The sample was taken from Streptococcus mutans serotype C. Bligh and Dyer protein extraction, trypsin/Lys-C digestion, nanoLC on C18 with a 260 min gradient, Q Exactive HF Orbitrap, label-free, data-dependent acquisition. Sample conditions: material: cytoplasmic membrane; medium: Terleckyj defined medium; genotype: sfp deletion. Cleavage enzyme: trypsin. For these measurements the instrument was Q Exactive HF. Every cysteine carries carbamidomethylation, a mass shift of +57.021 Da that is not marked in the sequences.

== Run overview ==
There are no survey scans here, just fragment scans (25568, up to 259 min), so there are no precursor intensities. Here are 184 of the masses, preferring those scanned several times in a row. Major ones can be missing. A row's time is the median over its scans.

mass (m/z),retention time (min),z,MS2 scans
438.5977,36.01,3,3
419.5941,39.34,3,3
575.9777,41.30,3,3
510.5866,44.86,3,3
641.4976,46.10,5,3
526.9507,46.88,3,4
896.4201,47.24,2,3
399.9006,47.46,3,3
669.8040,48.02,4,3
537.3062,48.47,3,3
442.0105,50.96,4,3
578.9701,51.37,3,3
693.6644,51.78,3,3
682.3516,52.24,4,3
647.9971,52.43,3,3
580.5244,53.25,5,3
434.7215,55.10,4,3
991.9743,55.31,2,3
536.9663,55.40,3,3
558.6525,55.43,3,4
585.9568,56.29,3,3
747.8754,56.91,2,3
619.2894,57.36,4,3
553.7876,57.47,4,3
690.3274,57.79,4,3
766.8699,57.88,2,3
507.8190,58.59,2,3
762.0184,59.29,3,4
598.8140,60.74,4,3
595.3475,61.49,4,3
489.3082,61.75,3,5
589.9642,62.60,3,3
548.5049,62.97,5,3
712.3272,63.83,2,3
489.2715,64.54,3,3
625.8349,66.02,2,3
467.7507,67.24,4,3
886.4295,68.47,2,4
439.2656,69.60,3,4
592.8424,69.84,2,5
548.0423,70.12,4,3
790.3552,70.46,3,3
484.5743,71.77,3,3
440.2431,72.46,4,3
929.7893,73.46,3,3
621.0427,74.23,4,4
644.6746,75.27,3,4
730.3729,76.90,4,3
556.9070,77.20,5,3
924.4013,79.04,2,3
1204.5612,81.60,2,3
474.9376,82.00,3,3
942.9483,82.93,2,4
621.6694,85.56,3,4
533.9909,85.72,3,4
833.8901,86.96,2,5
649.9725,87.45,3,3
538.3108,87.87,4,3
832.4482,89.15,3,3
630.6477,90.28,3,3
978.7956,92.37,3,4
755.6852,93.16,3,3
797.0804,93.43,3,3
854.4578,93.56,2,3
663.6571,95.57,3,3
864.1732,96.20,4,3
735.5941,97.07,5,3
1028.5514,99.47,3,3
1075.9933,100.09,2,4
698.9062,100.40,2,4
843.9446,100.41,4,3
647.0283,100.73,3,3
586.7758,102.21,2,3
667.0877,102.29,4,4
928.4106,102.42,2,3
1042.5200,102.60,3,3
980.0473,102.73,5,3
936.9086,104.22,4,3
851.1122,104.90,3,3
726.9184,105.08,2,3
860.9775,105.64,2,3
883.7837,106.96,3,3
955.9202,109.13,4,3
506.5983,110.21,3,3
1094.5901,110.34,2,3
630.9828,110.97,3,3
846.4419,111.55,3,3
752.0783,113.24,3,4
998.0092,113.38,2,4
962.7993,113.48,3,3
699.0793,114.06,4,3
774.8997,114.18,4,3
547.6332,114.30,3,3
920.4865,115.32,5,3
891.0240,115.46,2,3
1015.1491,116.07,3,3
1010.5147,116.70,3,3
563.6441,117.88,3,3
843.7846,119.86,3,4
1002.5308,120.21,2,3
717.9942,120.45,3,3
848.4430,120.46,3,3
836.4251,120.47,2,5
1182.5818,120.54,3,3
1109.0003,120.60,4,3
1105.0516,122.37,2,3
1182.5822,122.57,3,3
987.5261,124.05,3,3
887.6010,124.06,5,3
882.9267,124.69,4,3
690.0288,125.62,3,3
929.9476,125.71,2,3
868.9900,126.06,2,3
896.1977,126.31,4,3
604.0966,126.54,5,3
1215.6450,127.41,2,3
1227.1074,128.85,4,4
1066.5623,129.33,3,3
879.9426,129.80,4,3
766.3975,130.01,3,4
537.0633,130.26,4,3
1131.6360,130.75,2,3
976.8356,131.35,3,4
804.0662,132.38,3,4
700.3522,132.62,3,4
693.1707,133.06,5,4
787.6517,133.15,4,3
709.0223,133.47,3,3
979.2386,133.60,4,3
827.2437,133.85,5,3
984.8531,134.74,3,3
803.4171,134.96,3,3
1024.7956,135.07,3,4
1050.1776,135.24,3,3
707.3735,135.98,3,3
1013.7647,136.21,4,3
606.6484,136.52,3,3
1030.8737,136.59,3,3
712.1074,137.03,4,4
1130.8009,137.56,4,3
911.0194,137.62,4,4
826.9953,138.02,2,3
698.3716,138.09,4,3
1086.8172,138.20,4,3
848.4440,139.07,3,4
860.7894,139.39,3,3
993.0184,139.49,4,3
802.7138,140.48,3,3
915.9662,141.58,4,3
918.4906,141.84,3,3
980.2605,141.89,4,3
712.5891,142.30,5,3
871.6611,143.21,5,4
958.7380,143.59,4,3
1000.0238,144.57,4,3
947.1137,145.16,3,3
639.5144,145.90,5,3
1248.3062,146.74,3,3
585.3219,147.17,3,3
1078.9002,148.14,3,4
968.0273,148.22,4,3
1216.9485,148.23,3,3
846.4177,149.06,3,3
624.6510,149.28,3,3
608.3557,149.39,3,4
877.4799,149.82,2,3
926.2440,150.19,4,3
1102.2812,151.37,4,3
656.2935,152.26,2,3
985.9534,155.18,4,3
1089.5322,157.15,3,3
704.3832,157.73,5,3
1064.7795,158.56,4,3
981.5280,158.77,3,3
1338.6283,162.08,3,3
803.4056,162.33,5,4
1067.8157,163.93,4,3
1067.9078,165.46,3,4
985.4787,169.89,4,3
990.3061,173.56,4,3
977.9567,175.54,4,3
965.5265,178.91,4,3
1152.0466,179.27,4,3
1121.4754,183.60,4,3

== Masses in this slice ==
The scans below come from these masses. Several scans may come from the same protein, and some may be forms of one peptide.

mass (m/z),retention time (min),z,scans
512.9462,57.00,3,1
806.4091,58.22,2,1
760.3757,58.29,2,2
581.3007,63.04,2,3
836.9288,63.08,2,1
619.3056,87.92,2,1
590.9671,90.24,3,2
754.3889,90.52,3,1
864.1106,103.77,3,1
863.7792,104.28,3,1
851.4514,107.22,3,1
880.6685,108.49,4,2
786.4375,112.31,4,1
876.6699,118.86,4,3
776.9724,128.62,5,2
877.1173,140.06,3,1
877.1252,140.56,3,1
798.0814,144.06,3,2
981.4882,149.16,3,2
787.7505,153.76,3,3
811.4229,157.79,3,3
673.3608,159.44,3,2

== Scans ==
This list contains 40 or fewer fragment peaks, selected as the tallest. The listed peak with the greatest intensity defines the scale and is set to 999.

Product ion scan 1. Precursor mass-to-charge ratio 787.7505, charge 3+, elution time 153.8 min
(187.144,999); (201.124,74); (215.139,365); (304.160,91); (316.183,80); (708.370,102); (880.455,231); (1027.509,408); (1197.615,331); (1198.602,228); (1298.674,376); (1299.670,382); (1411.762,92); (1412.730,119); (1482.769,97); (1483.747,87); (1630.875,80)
Proposed sequence: TLTSSLEFALTGIFTAFKEER (confident, 99%)
Protein: Undecaprenol kinase (dgkA, Q05888)
Explained peaks: {"187.144": "a2+", "1027.509": "y8+", "1299.670": "y11+ iso1", "1298.674": "y11+", "215.139": "b2+", "1197.615": "y10+", "880.455": "y7+", "708.370": "y5+", "1482.769": "y13+", "1411.762": "y12+", "304.160": "y2+", "316.183": "b3+", "201.124": "internal SL"}

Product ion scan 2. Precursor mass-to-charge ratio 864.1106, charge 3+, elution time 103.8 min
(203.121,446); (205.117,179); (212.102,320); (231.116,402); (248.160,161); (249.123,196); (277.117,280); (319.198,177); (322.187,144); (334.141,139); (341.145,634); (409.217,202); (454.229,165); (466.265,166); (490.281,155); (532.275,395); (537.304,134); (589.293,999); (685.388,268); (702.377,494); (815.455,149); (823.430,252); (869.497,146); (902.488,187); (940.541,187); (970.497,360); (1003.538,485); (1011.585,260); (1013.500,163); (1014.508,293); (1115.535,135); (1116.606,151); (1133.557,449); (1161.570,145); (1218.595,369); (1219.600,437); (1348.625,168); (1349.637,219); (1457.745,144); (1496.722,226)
Proposed sequence: ALHSVSIDFYPNEITSLIGPSGSGK isolated at M+1 (possible, 60%); ALHSVSIDFYPN(+0.98)EITSLIGPSGSGK (unlikely, 30%)
The 1 Da shift has two readings: isotope or deamidation.
Protein: Phosphate import ATP-binding protein PstB 1 (pstB1, Q8DU24)
Explained peaks (best match): {"589.293": "y7+", "341.145": "internal PNE", "702.377": "y8+", "1003.538": "y11+", "1133.557": "b10+", "532.275": "y6+", "970.497": "b9+", "212.102": "internal PN", "823.430": "b8+", "409.217": "b4+", "902.488": "y10+", "205.117": "b4++", "454.229": "internal PNEI", "490.281": "b5-H2O+", "1116.606": "y12+", "815.455": "y9+", "322.187": "b3+", "1115.535": "b10-H2O+"}

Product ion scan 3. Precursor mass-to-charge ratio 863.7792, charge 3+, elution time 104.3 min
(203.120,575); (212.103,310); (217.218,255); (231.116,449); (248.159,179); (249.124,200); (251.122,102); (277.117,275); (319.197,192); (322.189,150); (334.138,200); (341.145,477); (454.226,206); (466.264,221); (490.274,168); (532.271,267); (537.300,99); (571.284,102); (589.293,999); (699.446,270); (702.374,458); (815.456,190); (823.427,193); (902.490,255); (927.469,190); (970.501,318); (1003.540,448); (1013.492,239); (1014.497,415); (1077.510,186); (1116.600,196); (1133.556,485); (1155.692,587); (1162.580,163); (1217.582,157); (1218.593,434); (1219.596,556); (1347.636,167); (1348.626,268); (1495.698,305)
Proposed sequence: ALHSVSIDFYPNEITSLIGPSGSGK (probable, 90%)
Protein: Phosphate import ATP-binding protein PstB 1 (pstB1, Q8DU24)
Explained peaks: {"589.293": "y7+", "1133.556": "b10+", "341.145": "internal PNE", "702.374": "y8+", "1003.540": "y11+", "970.501": "b9+", "532.271": "y6+", "902.490": "y10+", "454.226": "internal PNEI", "823.427": "b8+", "815.456": "y9+", "490.274": "b5-H2O+", "322.189": "b3+", "571.284": "y7-H2O+"}

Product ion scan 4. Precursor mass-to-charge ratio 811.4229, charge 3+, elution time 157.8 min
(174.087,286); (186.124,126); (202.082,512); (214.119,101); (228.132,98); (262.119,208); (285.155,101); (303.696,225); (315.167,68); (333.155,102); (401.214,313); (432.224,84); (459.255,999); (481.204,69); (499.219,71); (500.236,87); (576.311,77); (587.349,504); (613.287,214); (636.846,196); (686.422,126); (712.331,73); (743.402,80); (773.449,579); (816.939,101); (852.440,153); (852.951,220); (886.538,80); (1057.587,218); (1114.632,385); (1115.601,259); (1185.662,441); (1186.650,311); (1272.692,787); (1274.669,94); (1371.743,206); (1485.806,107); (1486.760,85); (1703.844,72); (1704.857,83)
Proposed sequence: unidentified

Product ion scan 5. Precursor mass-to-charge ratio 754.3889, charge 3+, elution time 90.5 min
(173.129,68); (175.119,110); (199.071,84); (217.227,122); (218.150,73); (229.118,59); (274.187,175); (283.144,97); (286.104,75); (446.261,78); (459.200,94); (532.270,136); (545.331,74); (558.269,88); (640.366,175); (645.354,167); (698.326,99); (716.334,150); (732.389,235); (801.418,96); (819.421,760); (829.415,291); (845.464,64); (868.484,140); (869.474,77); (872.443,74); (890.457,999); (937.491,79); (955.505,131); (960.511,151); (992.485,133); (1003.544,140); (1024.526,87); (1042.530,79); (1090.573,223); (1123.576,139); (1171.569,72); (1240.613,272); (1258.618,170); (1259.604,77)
Proposed sequence: KPEATILDSSESIASSLEEVR (confident, 99%)
Protein: histidine kinase (IGS65_002630, A0AAX1K4U5)
Explained peaks: {"890.457": "y8+", "819.421": "y7+", "1240.613": "b12-H2O+", "732.389": "y6+", "1090.573": "y10+", "274.187": "y2+", "640.366": "b6+", "1258.618": "b12+", "645.354": "y5+", "1003.544": "y9+", "868.484": "b8+", "532.270": "y4+", "955.505": "b9+", "175.119": "y1+", "801.418": "y7-H2O+", "1024.526": "b10-H2O+", "1042.530": "b10+", "937.491": "b9-H2O+", "872.443": "y8-H2O+", "1171.569": "b11+", "229.118": "internal LD"}
Apparently also in the isolation window: SHYAVTGLYFYDNSVVDIAK (3+), giving y2+ 218.150, y4+ 446.261, b4+ 459.200, y5+ 545.331, b5+ 558.269, b7+ 716.334, b8+ 829.415, b9+ 992.485

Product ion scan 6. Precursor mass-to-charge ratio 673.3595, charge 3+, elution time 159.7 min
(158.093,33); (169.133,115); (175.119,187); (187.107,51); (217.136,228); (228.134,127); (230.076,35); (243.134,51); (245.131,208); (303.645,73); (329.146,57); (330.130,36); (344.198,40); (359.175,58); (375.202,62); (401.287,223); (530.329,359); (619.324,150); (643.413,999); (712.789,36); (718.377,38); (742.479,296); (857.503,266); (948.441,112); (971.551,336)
Proposed sequence: IMVQFVDDVNDVLELLR (confident, 99%)
Protein: GTP pyrophosphokinase family protein (IGS65_003010, A0AAX1K4L0)
Explained peaks: {"643.413": "y5+", "530.329": "y4+", "971.551": "y8+", "742.479": "y6+", "857.503": "y7+", "217.136": "a2+", "401.287": "y3+", "245.131": "b2+", "175.119": "y1+", "619.324": "b5+", "228.134": "internal VQ", "948.441": "b8+", "375.202": "internal VQF", "359.175": "internal MVQ", "329.146": "internal DVN", "243.134": "internal LE", "344.198": "b3+", "330.130": "internal VDD", "230.076": "internal ND", "158.093": "y1-NH3+"}

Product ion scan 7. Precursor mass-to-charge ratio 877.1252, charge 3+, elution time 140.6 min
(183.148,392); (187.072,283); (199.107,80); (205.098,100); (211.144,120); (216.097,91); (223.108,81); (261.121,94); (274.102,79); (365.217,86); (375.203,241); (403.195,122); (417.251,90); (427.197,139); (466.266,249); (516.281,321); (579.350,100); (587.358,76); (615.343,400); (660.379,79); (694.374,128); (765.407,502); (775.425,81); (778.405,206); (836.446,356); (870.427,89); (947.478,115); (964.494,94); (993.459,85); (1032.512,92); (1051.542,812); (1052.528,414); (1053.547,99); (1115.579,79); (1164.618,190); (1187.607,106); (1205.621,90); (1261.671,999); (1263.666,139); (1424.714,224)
Proposed sequence: GFGESIPTGFLVYPISQAADITAFK (confident, 99%)
Protein: Tryptophan--tRNA ligase (trpS, Q8DRR1)
Explained peaks: {"1261.671": "y12+", "1051.542": "y10+", "765.407": "y7+", "615.343": "internal PTGFLV", "183.148": "internal IP-CO", "836.446": "y8+", "516.281": "internal PTGFL", "187.072": "internal GE", "466.266": "y4+", "1424.714": "y13+", "1164.618": "y11+", "694.374": "y6+", "403.195": "internal PTGF", "211.144": "internal IP", "947.478": "y9-NH3+", "1187.607": "b12-H2O+", "205.098": "b2+", "579.350": "y5+", "261.121": "internal YP", "964.494": "y9+", "216.097": "internal SQ", "1205.621": "b12+", "365.217": "y3+", "993.459": "b10+", "199.107": "internal PT", "274.102": "internal GES"}

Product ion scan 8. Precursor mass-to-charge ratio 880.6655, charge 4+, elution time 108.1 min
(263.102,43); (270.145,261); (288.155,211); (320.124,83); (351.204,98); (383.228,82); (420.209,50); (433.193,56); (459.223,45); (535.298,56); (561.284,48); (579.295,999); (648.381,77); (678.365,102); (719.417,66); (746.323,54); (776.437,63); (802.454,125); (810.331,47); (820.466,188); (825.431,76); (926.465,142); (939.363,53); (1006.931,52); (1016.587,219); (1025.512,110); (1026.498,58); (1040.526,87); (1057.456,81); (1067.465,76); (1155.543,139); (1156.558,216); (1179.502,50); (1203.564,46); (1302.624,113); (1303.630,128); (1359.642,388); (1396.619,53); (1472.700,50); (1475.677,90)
Proposed sequence: NLGIHIATPVFDGATSDDLWETVKEAGM(+15.99)DSDAK (probable, 90%)
Protein: DNA-directed RNA polymerase subunit beta (rpoB, Q8DS46)
Explained peaks: {"270.145": "internal ATP", "1016.587": "b10+", "820.466": "b8+", "802.454": "b8-H2O+", "351.204": "b7-H2O++", "320.124": "internal FDG", "383.228": "internal IATP", "1057.456": "y19++", "648.381": "b6+", "1067.465": "y10+", "719.417": "b7+", "535.298": "b5+", "1396.619": "y13+", "939.363": "y9+", "1006.931": "y18++", "420.209": "y4+", "810.331": "y8+", "459.223": "internal PVFD"}

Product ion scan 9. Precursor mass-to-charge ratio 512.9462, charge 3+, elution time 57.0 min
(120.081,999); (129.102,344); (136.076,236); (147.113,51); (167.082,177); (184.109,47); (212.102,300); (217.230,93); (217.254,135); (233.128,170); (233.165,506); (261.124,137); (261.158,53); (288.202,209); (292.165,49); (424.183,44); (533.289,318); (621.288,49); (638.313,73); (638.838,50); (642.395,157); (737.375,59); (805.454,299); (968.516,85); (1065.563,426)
Proposed sequence: FLPNPYYKPELR (confident, 99%)
Protein: Nucleotide-binding protein SMU_1306c (SMU_1306c, Q8DTM7)
Explained peaks: {"120.081": "Imm-F", "233.165": "a2+", "1065.563": "y8+", "533.289": "y8++", "212.102": "internal PN", "805.454": "y6+", "136.076": "Imm-Y", "288.202": "y2+", "233.128": "internal PY-CO", "642.395": "y5+", "261.124": "internal PY", "968.516": "y7+", "261.158": "b2+", "638.838": "y10++", "292.165": "internal YK", "184.109": "internal PN-CO", "424.183": "internal PYY"}

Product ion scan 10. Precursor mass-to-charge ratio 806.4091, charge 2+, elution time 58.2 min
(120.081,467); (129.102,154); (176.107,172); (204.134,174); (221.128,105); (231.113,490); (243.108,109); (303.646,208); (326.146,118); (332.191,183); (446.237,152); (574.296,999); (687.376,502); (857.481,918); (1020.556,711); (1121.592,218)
Proposed sequence: FTAGNTYGLIGANGAGK (confident, 99%)
Protein: ATP-binding cassette domain-containing protein (IGS65_007565, A0AAX1K2G8)
Explained peaks: {"574.296": "y7+", "857.481": "y10+", "1020.556": "y11+", "687.376": "y8+", "231.113": "b2-H2O+", "120.081": "Imm-F", "1121.592": "y12+", "332.191": "y4+", "204.134": "y2+", "129.102": "y1-H2O+", "446.237": "y5+", "243.108": "internal AGN", "221.128": "a2+"}

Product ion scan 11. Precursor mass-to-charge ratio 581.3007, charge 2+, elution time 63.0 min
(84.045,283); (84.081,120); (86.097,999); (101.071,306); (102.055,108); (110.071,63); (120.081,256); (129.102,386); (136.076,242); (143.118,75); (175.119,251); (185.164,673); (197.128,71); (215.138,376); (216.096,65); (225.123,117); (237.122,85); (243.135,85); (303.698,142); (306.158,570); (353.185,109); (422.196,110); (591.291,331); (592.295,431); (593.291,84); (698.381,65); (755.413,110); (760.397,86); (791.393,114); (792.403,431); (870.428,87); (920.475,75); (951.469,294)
Proposed sequence: ELQSLGLDMR (confident, 99%)
Protein: DNA-directed RNA polymerase subunit beta (rpoB, Q8DS46)
Explained peaks: {"86.097": "Imm-L/I", "306.158": "y2+", "215.138": "a2+", "591.291": "y5+", "101.071": "Imm-Q", "84.045": "Imm-E-H2O", "175.119": "y1+", "225.123": "b2-H2O+", "791.393": "y7+", "353.185": "b3-H2O+", "102.055": "a1+", "243.135": "b2+", "216.096": "internal QS"}

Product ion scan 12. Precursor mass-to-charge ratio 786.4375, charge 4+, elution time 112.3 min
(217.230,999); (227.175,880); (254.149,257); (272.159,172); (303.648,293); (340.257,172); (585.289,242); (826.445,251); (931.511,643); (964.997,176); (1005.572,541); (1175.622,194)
Proposed sequence: IILLDEPTSALDPISAGKIEDTLYGLKEK (possible, 60%)
Protein: Phosphate import ATP-binding protein PstB 1 (pstB1, Q8DU24), if the peptide is right
Explained peaks: {"227.175": "b2+", "931.511": "y17++", "254.149": "internal SAL-H2O", "826.445": "y15++", "585.289": "internal PTSALD", "272.159": "internal SAL", "340.257": "b3+"}

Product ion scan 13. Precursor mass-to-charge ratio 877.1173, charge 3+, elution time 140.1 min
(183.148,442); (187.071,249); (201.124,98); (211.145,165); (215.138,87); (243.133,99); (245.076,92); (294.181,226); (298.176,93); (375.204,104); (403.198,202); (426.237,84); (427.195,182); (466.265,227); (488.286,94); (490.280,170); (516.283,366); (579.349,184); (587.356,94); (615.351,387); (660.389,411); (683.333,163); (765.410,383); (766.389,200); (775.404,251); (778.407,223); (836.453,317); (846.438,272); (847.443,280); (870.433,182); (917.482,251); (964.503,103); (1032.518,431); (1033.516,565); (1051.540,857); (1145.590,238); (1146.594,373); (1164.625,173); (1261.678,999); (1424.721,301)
Same precursor as scan 7. Recurring here: that scan's y4+, y5+, y7+, y8+, y9+, y10+, y11+ and y12+.
Proposed sequence: GFGESIPTGFLVYPISQAADITAFK (probable, 90%)
Protein: Tryptophan--tRNA ligase (trpS, Q8DRR1)
Explained peaks: {"1261.678": "y12+", "1051.540": "y10+", "183.148": "internal IP-CO", "615.351": "internal PTGFLV", "765.410": "y7+", "516.283": "internal PTGFL", "836.453": "y8+", "187.071": "internal GE", "466.265": "y4+", "294.181": "y2+", "403.198": "internal PTGF", "579.349": "y5+", "1164.625": "y11+", "211.145": "internal IP", "964.503": "y9+", "201.124": "internal SI", "298.176": "internal SIP", "215.138": "internal IT", "426.237": "internal PISQ"}
Apparently also in the isolation window: IENQQGIDNIDEIIDAADGIMIAR (3+), giving b2+ 243.133, y4+ 490.280, y6+ 660.389, y9+ 917.482, y10+ 1032.518, y11+ 1145.590

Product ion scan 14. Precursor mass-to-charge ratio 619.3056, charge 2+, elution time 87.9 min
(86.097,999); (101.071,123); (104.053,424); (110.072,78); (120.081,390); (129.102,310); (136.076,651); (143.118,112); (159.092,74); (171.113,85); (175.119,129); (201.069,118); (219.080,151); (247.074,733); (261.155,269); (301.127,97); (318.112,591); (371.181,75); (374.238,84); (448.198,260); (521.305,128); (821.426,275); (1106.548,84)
Proposed sequence: no confident match

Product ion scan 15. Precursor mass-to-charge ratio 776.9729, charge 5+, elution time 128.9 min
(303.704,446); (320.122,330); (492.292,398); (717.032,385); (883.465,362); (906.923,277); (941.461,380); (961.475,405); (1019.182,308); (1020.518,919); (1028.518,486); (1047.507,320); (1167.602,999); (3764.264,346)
Proposed sequence: VMSMYTDPNHIRVEDPGQIEGNMVFHYLDIFGR (possible, 60%)
Protein: Tryptophan--tRNA ligase (trpS, Q8DRR1), if the peptide is right
Explained peaks: {"1167.602": "y9+", "1020.518": "y8+", "961.475": "y16-NH3++", "492.292": "y4+", "883.465": "y7+"}

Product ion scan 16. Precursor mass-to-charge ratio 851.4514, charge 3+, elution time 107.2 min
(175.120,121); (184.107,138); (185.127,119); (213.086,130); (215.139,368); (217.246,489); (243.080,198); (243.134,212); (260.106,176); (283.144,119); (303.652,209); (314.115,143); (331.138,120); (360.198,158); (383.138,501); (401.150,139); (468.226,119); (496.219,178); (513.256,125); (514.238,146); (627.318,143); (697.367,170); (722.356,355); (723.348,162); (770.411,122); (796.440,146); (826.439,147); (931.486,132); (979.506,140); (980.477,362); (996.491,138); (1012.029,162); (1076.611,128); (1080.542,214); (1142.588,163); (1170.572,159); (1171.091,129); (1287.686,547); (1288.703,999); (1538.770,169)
Proposed sequence: not identified

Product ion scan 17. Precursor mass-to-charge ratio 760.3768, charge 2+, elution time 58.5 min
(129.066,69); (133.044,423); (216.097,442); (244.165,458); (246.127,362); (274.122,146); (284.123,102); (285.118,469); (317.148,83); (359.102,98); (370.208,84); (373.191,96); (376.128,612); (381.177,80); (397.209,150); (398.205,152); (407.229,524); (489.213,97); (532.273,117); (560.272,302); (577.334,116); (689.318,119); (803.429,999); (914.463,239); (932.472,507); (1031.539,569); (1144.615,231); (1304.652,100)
Proposed sequence: TNCLVEPEGIYPK (confident, 99%)
Protein: Tryptophan--tRNA ligase (trpS, Q8DRR1)
Explained peaks: {"803.429": "y7+", "376.128": "b3+", "1031.539": "y9+", "407.229": "y3+", "932.472": "y8+", "244.165": "y2+", "216.097": "b2+", "133.044": "Imm-C(cam)", "246.127": "internal CL-CO", "560.272": "internal PEGIY", "914.463": "y8-H2O+", "1144.615": "y10+", "397.209": "internal PEGI", "274.122": "internal CL", "577.334": "y5+", "284.123": "internal PEG", "1304.652": "y11+", "359.102": "b3-NH3+", "489.213": "b4+", "373.191": "internal CLV"}

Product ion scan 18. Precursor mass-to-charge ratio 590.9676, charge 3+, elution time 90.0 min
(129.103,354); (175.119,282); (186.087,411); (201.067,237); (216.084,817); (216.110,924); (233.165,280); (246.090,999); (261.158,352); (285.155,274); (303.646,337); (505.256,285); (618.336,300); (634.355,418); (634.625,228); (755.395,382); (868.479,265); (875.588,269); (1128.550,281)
Proposed sequence: MNIGQVMELHLGMAAR (probable, 90%)
Protein: DNA-directed RNA polymerase subunit beta (rpoB, Q8DS46)
Explained peaks: {"246.090": "b2+", "216.110": "y4-NH3++", "186.087": "internal GQ", "755.395": "y7+", "618.336": "y6+", "505.256": "y5+", "175.119": "y1+", "1128.550": "y10+", "285.155": "internal NIG", "868.479": "y8+"}

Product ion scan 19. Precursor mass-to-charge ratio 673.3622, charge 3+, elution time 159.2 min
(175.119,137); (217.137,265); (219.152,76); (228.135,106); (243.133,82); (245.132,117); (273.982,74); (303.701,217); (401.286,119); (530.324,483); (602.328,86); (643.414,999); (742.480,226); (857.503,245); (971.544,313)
Same precursor as scan 6. Shared peaks include scan 6's b2+, y1+, y3+, y4+, y5+, y6+, y7+ and y8+.
Proposed sequence: IMVQFVDDVNDVLELLR (confident, 99%)
Protein: GTP pyrophosphokinase family protein (IGS65_003010, A0AAX1K4L0)
Explained peaks: {"643.414": "y5+", "530.324": "y4+", "971.544": "y8+", "217.137": "a2+", "857.503": "y7+", "742.480": "y6+", "175.119": "y1+", "401.286": "y3+", "245.132": "b2+", "228.135": "internal VQ", "243.133": "internal LE"}

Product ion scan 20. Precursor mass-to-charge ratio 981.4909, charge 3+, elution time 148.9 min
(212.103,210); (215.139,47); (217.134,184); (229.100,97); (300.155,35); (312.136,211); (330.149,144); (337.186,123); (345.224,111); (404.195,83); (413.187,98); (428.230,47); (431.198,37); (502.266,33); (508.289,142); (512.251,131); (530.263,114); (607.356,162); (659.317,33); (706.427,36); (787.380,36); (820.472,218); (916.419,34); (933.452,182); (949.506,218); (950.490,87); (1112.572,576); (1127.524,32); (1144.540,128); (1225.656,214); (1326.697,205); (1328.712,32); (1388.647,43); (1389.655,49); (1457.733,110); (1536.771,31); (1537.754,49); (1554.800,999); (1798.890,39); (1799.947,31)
Proposed sequence: EIGMVFQQPNPFPMTIYENVVYGLR (confident, 99%)
Protein: Phosphate import ATP-binding protein PstB 1 (pstB1, Q8DU24)
Explained peaks: {"1554.800": "y13+", "1112.572": "y9+", "820.472": "y7+", "949.506": "y8+", "1225.656": "y10+", "312.136": "internal PMT-H2O", "212.103": "internal PN", "1326.697": "y11+", "933.452": "b8+", "607.356": "y5+", "330.149": "internal PMT", "508.289": "y4+", "512.251": "b5-H2O+", "1144.540": "b10+", "530.263": "b5+", "345.224": "y3+", "1457.733": "y12+", "413.187": "b4-H2O+", "229.100": "internal PM", "404.195": "internal FQQ", "1389.655": "b12+ iso1", "1537.754": "y13-NH3+", "215.139": "a2+", "1388.647": "b12+", "1798.890": "y15+", "431.198": "b4+", "706.427": "y6+", "787.380": "b7-H2O+", "300.155": "b3+", "916.419": "b8-NH3+", "502.266": "a5+", "659.317": "b6-H2O+", "1127.524": "b10-NH3+", "1536.771": "y13-H2O+"}

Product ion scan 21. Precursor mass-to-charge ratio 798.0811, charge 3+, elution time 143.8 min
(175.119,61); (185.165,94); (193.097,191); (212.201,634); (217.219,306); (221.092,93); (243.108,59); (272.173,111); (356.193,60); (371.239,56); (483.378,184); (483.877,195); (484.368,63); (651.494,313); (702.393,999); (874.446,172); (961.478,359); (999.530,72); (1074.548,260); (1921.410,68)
Proposed sequence: GYNPINQIVGYVLSGDPAYVPR (probable, 90%)
Protein: UPF0297 protein SMU_2079c (SMU_2079c, Q8DRX7)
Explained peaks: {"702.393": "y6+", "961.478": "y9+", "1074.548": "y10+", "193.097": "a2+", "874.446": "y8+", "272.173": "y2+", "221.092": "b2+", "999.530": "b9+", "175.119": "y1+", "356.193": "internal INQ", "243.108": "internal NQ", "371.239": "y3+"}

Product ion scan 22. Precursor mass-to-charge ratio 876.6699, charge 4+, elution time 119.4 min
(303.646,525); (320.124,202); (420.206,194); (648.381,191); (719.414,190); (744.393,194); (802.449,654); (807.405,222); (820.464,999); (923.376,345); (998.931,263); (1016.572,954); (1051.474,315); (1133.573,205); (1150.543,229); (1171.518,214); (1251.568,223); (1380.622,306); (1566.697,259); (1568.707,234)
Against scan 8, this peptide measures about 15.98 Da lighter. The peaks in common include scan 8's b6+, b7+, b8+, b10+ and y4+. Shifted by that mass, divided by the ion's charge: that scan's y9+ to 923.376, y10+ to 1051.474, y13+ to 1380.622, y18++ to 998.931.
Proposed sequence: NLGIHIATPVFDGATSDDLWETVKEAGMDSDAK (probable, 90%)
Protein: DNA-directed RNA polymerase subunit beta (rpoB, Q8DS46)
Explained peaks: {"820.464": "b8+", "1016.572": "b10+", "802.449": "b8-H2O+", "923.376": "y9+", "1051.474": "y10+", "1380.622": "y13+", "998.931": "y18++", "1566.697": "y14+", "1150.543": "y11+", "1251.568": "y12+", "320.124": "internal FDG", "420.206": "y4+", "648.381": "b6+", "719.414": "b7+"}

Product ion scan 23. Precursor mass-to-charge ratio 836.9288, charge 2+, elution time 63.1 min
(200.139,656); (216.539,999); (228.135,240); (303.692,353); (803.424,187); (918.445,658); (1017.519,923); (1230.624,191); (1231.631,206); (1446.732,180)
Proposed sequence: NLSQNVVDTTDLTPR (probable, 90%)
Protein: Nucleotide-binding protein SMU_1306c (SMU_1306c, Q8DTM7)
Explained peaks: {"1017.519": "y9+", "918.445": "y8+", "200.139": "a2+", "228.135": "b2+", "1231.631": "y11+ iso1", "1230.624": "y11+", "803.424": "y7+"}

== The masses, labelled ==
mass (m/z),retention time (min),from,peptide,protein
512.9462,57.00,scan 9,FLPNPYYKPELR,SMU_1306c
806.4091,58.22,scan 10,FTAGNTYGLIGANGAGK,ATP-binding cassette domain-containing protein (A0AAX1K2G8)
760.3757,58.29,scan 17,TNCLVEPEGIYPK,trpS
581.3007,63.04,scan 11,ELQSLGLDMR,rpoB
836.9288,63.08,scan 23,NLSQNVVDTTDLTPR,SMU_1306c
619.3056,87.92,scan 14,unknown,-
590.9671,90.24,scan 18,MNIGQVMELHLGMAAR,rpoB
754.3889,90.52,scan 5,KPEATILDSSESIASSLEEVR,histidine kinase (A0AAX1K4U5)
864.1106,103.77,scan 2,ALHSVSIDFYPNEITSLIGPSGSGK isolated at M+1 (uncertain),pstB1
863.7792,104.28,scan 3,ALHSVSIDFYPNEITSLIGPSGSGK,pstB1
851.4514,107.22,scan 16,unknown,-
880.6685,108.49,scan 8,NLGIHIATPVFDGATSDDLWETVKEAGM(+15.99)DSDAK,rpoB
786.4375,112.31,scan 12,IILLDEPTSALDPISAGKIEDTLYGLKEK (uncertain),"pstB1, if the peptide is right"
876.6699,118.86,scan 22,NLGIHIATPVFDGATSDDLWETVKEAGMDSDAK,rpoB
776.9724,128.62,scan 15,VMSMYTDPNHIRVEDPGQIEGNMVFHYLDIFGR (uncertain),"trpS, if the peptide is right"
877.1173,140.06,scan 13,GFGESIPTGFLVYPISQAADITAFK,trpS
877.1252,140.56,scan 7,GFGESIPTGFLVYPISQAADITAFK,trpS
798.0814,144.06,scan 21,GYNPINQIVGYVLSGDPAYVPR,SMU_2079c
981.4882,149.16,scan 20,EIGMVFQQPNPFPMTIYENVVYGLR,pstB1
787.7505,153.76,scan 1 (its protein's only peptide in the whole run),TLTSSLEFALTGIFTAFKEER,dgkA (rests on one peptide)
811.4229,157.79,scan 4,unknown,-
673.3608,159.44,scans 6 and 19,IMVQFVDDVNDVLELLR,GTP pyrophosphokinase family protein (A0AAX1K4L0)

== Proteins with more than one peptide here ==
- Scans 2, 3 and 20: 2 peptides of Phosphate import ATP-binding protein PstB 1 (pstB1, Q8DU24). These scans cover residues 20-44 and 87-111 of its 252 residues. Scan 12 may belong here too.
- Scans 7, 13 and 17: 2 peptides of Tryptophan--tRNA ligase (trpS, Q8DRR1). These scans cover residues 121-145 and 175-187 of its 340 residues. Scan 15 may belong here too.
- Scans 8, 11, 18 and 22: 3 peptides of DNA-directed RNA polymerase subunit beta (rpoB, Q8DS46). These scans cover residues 962-1010 and 1130-1139 of its 1187 residues.
- Scans 9 and 23: 2 peptides of Nucleotide-binding protein SMU_1306c (SMU_1306c, Q8DTM7). These scans cover residues 135-149 and 193-204 of its 296 residues.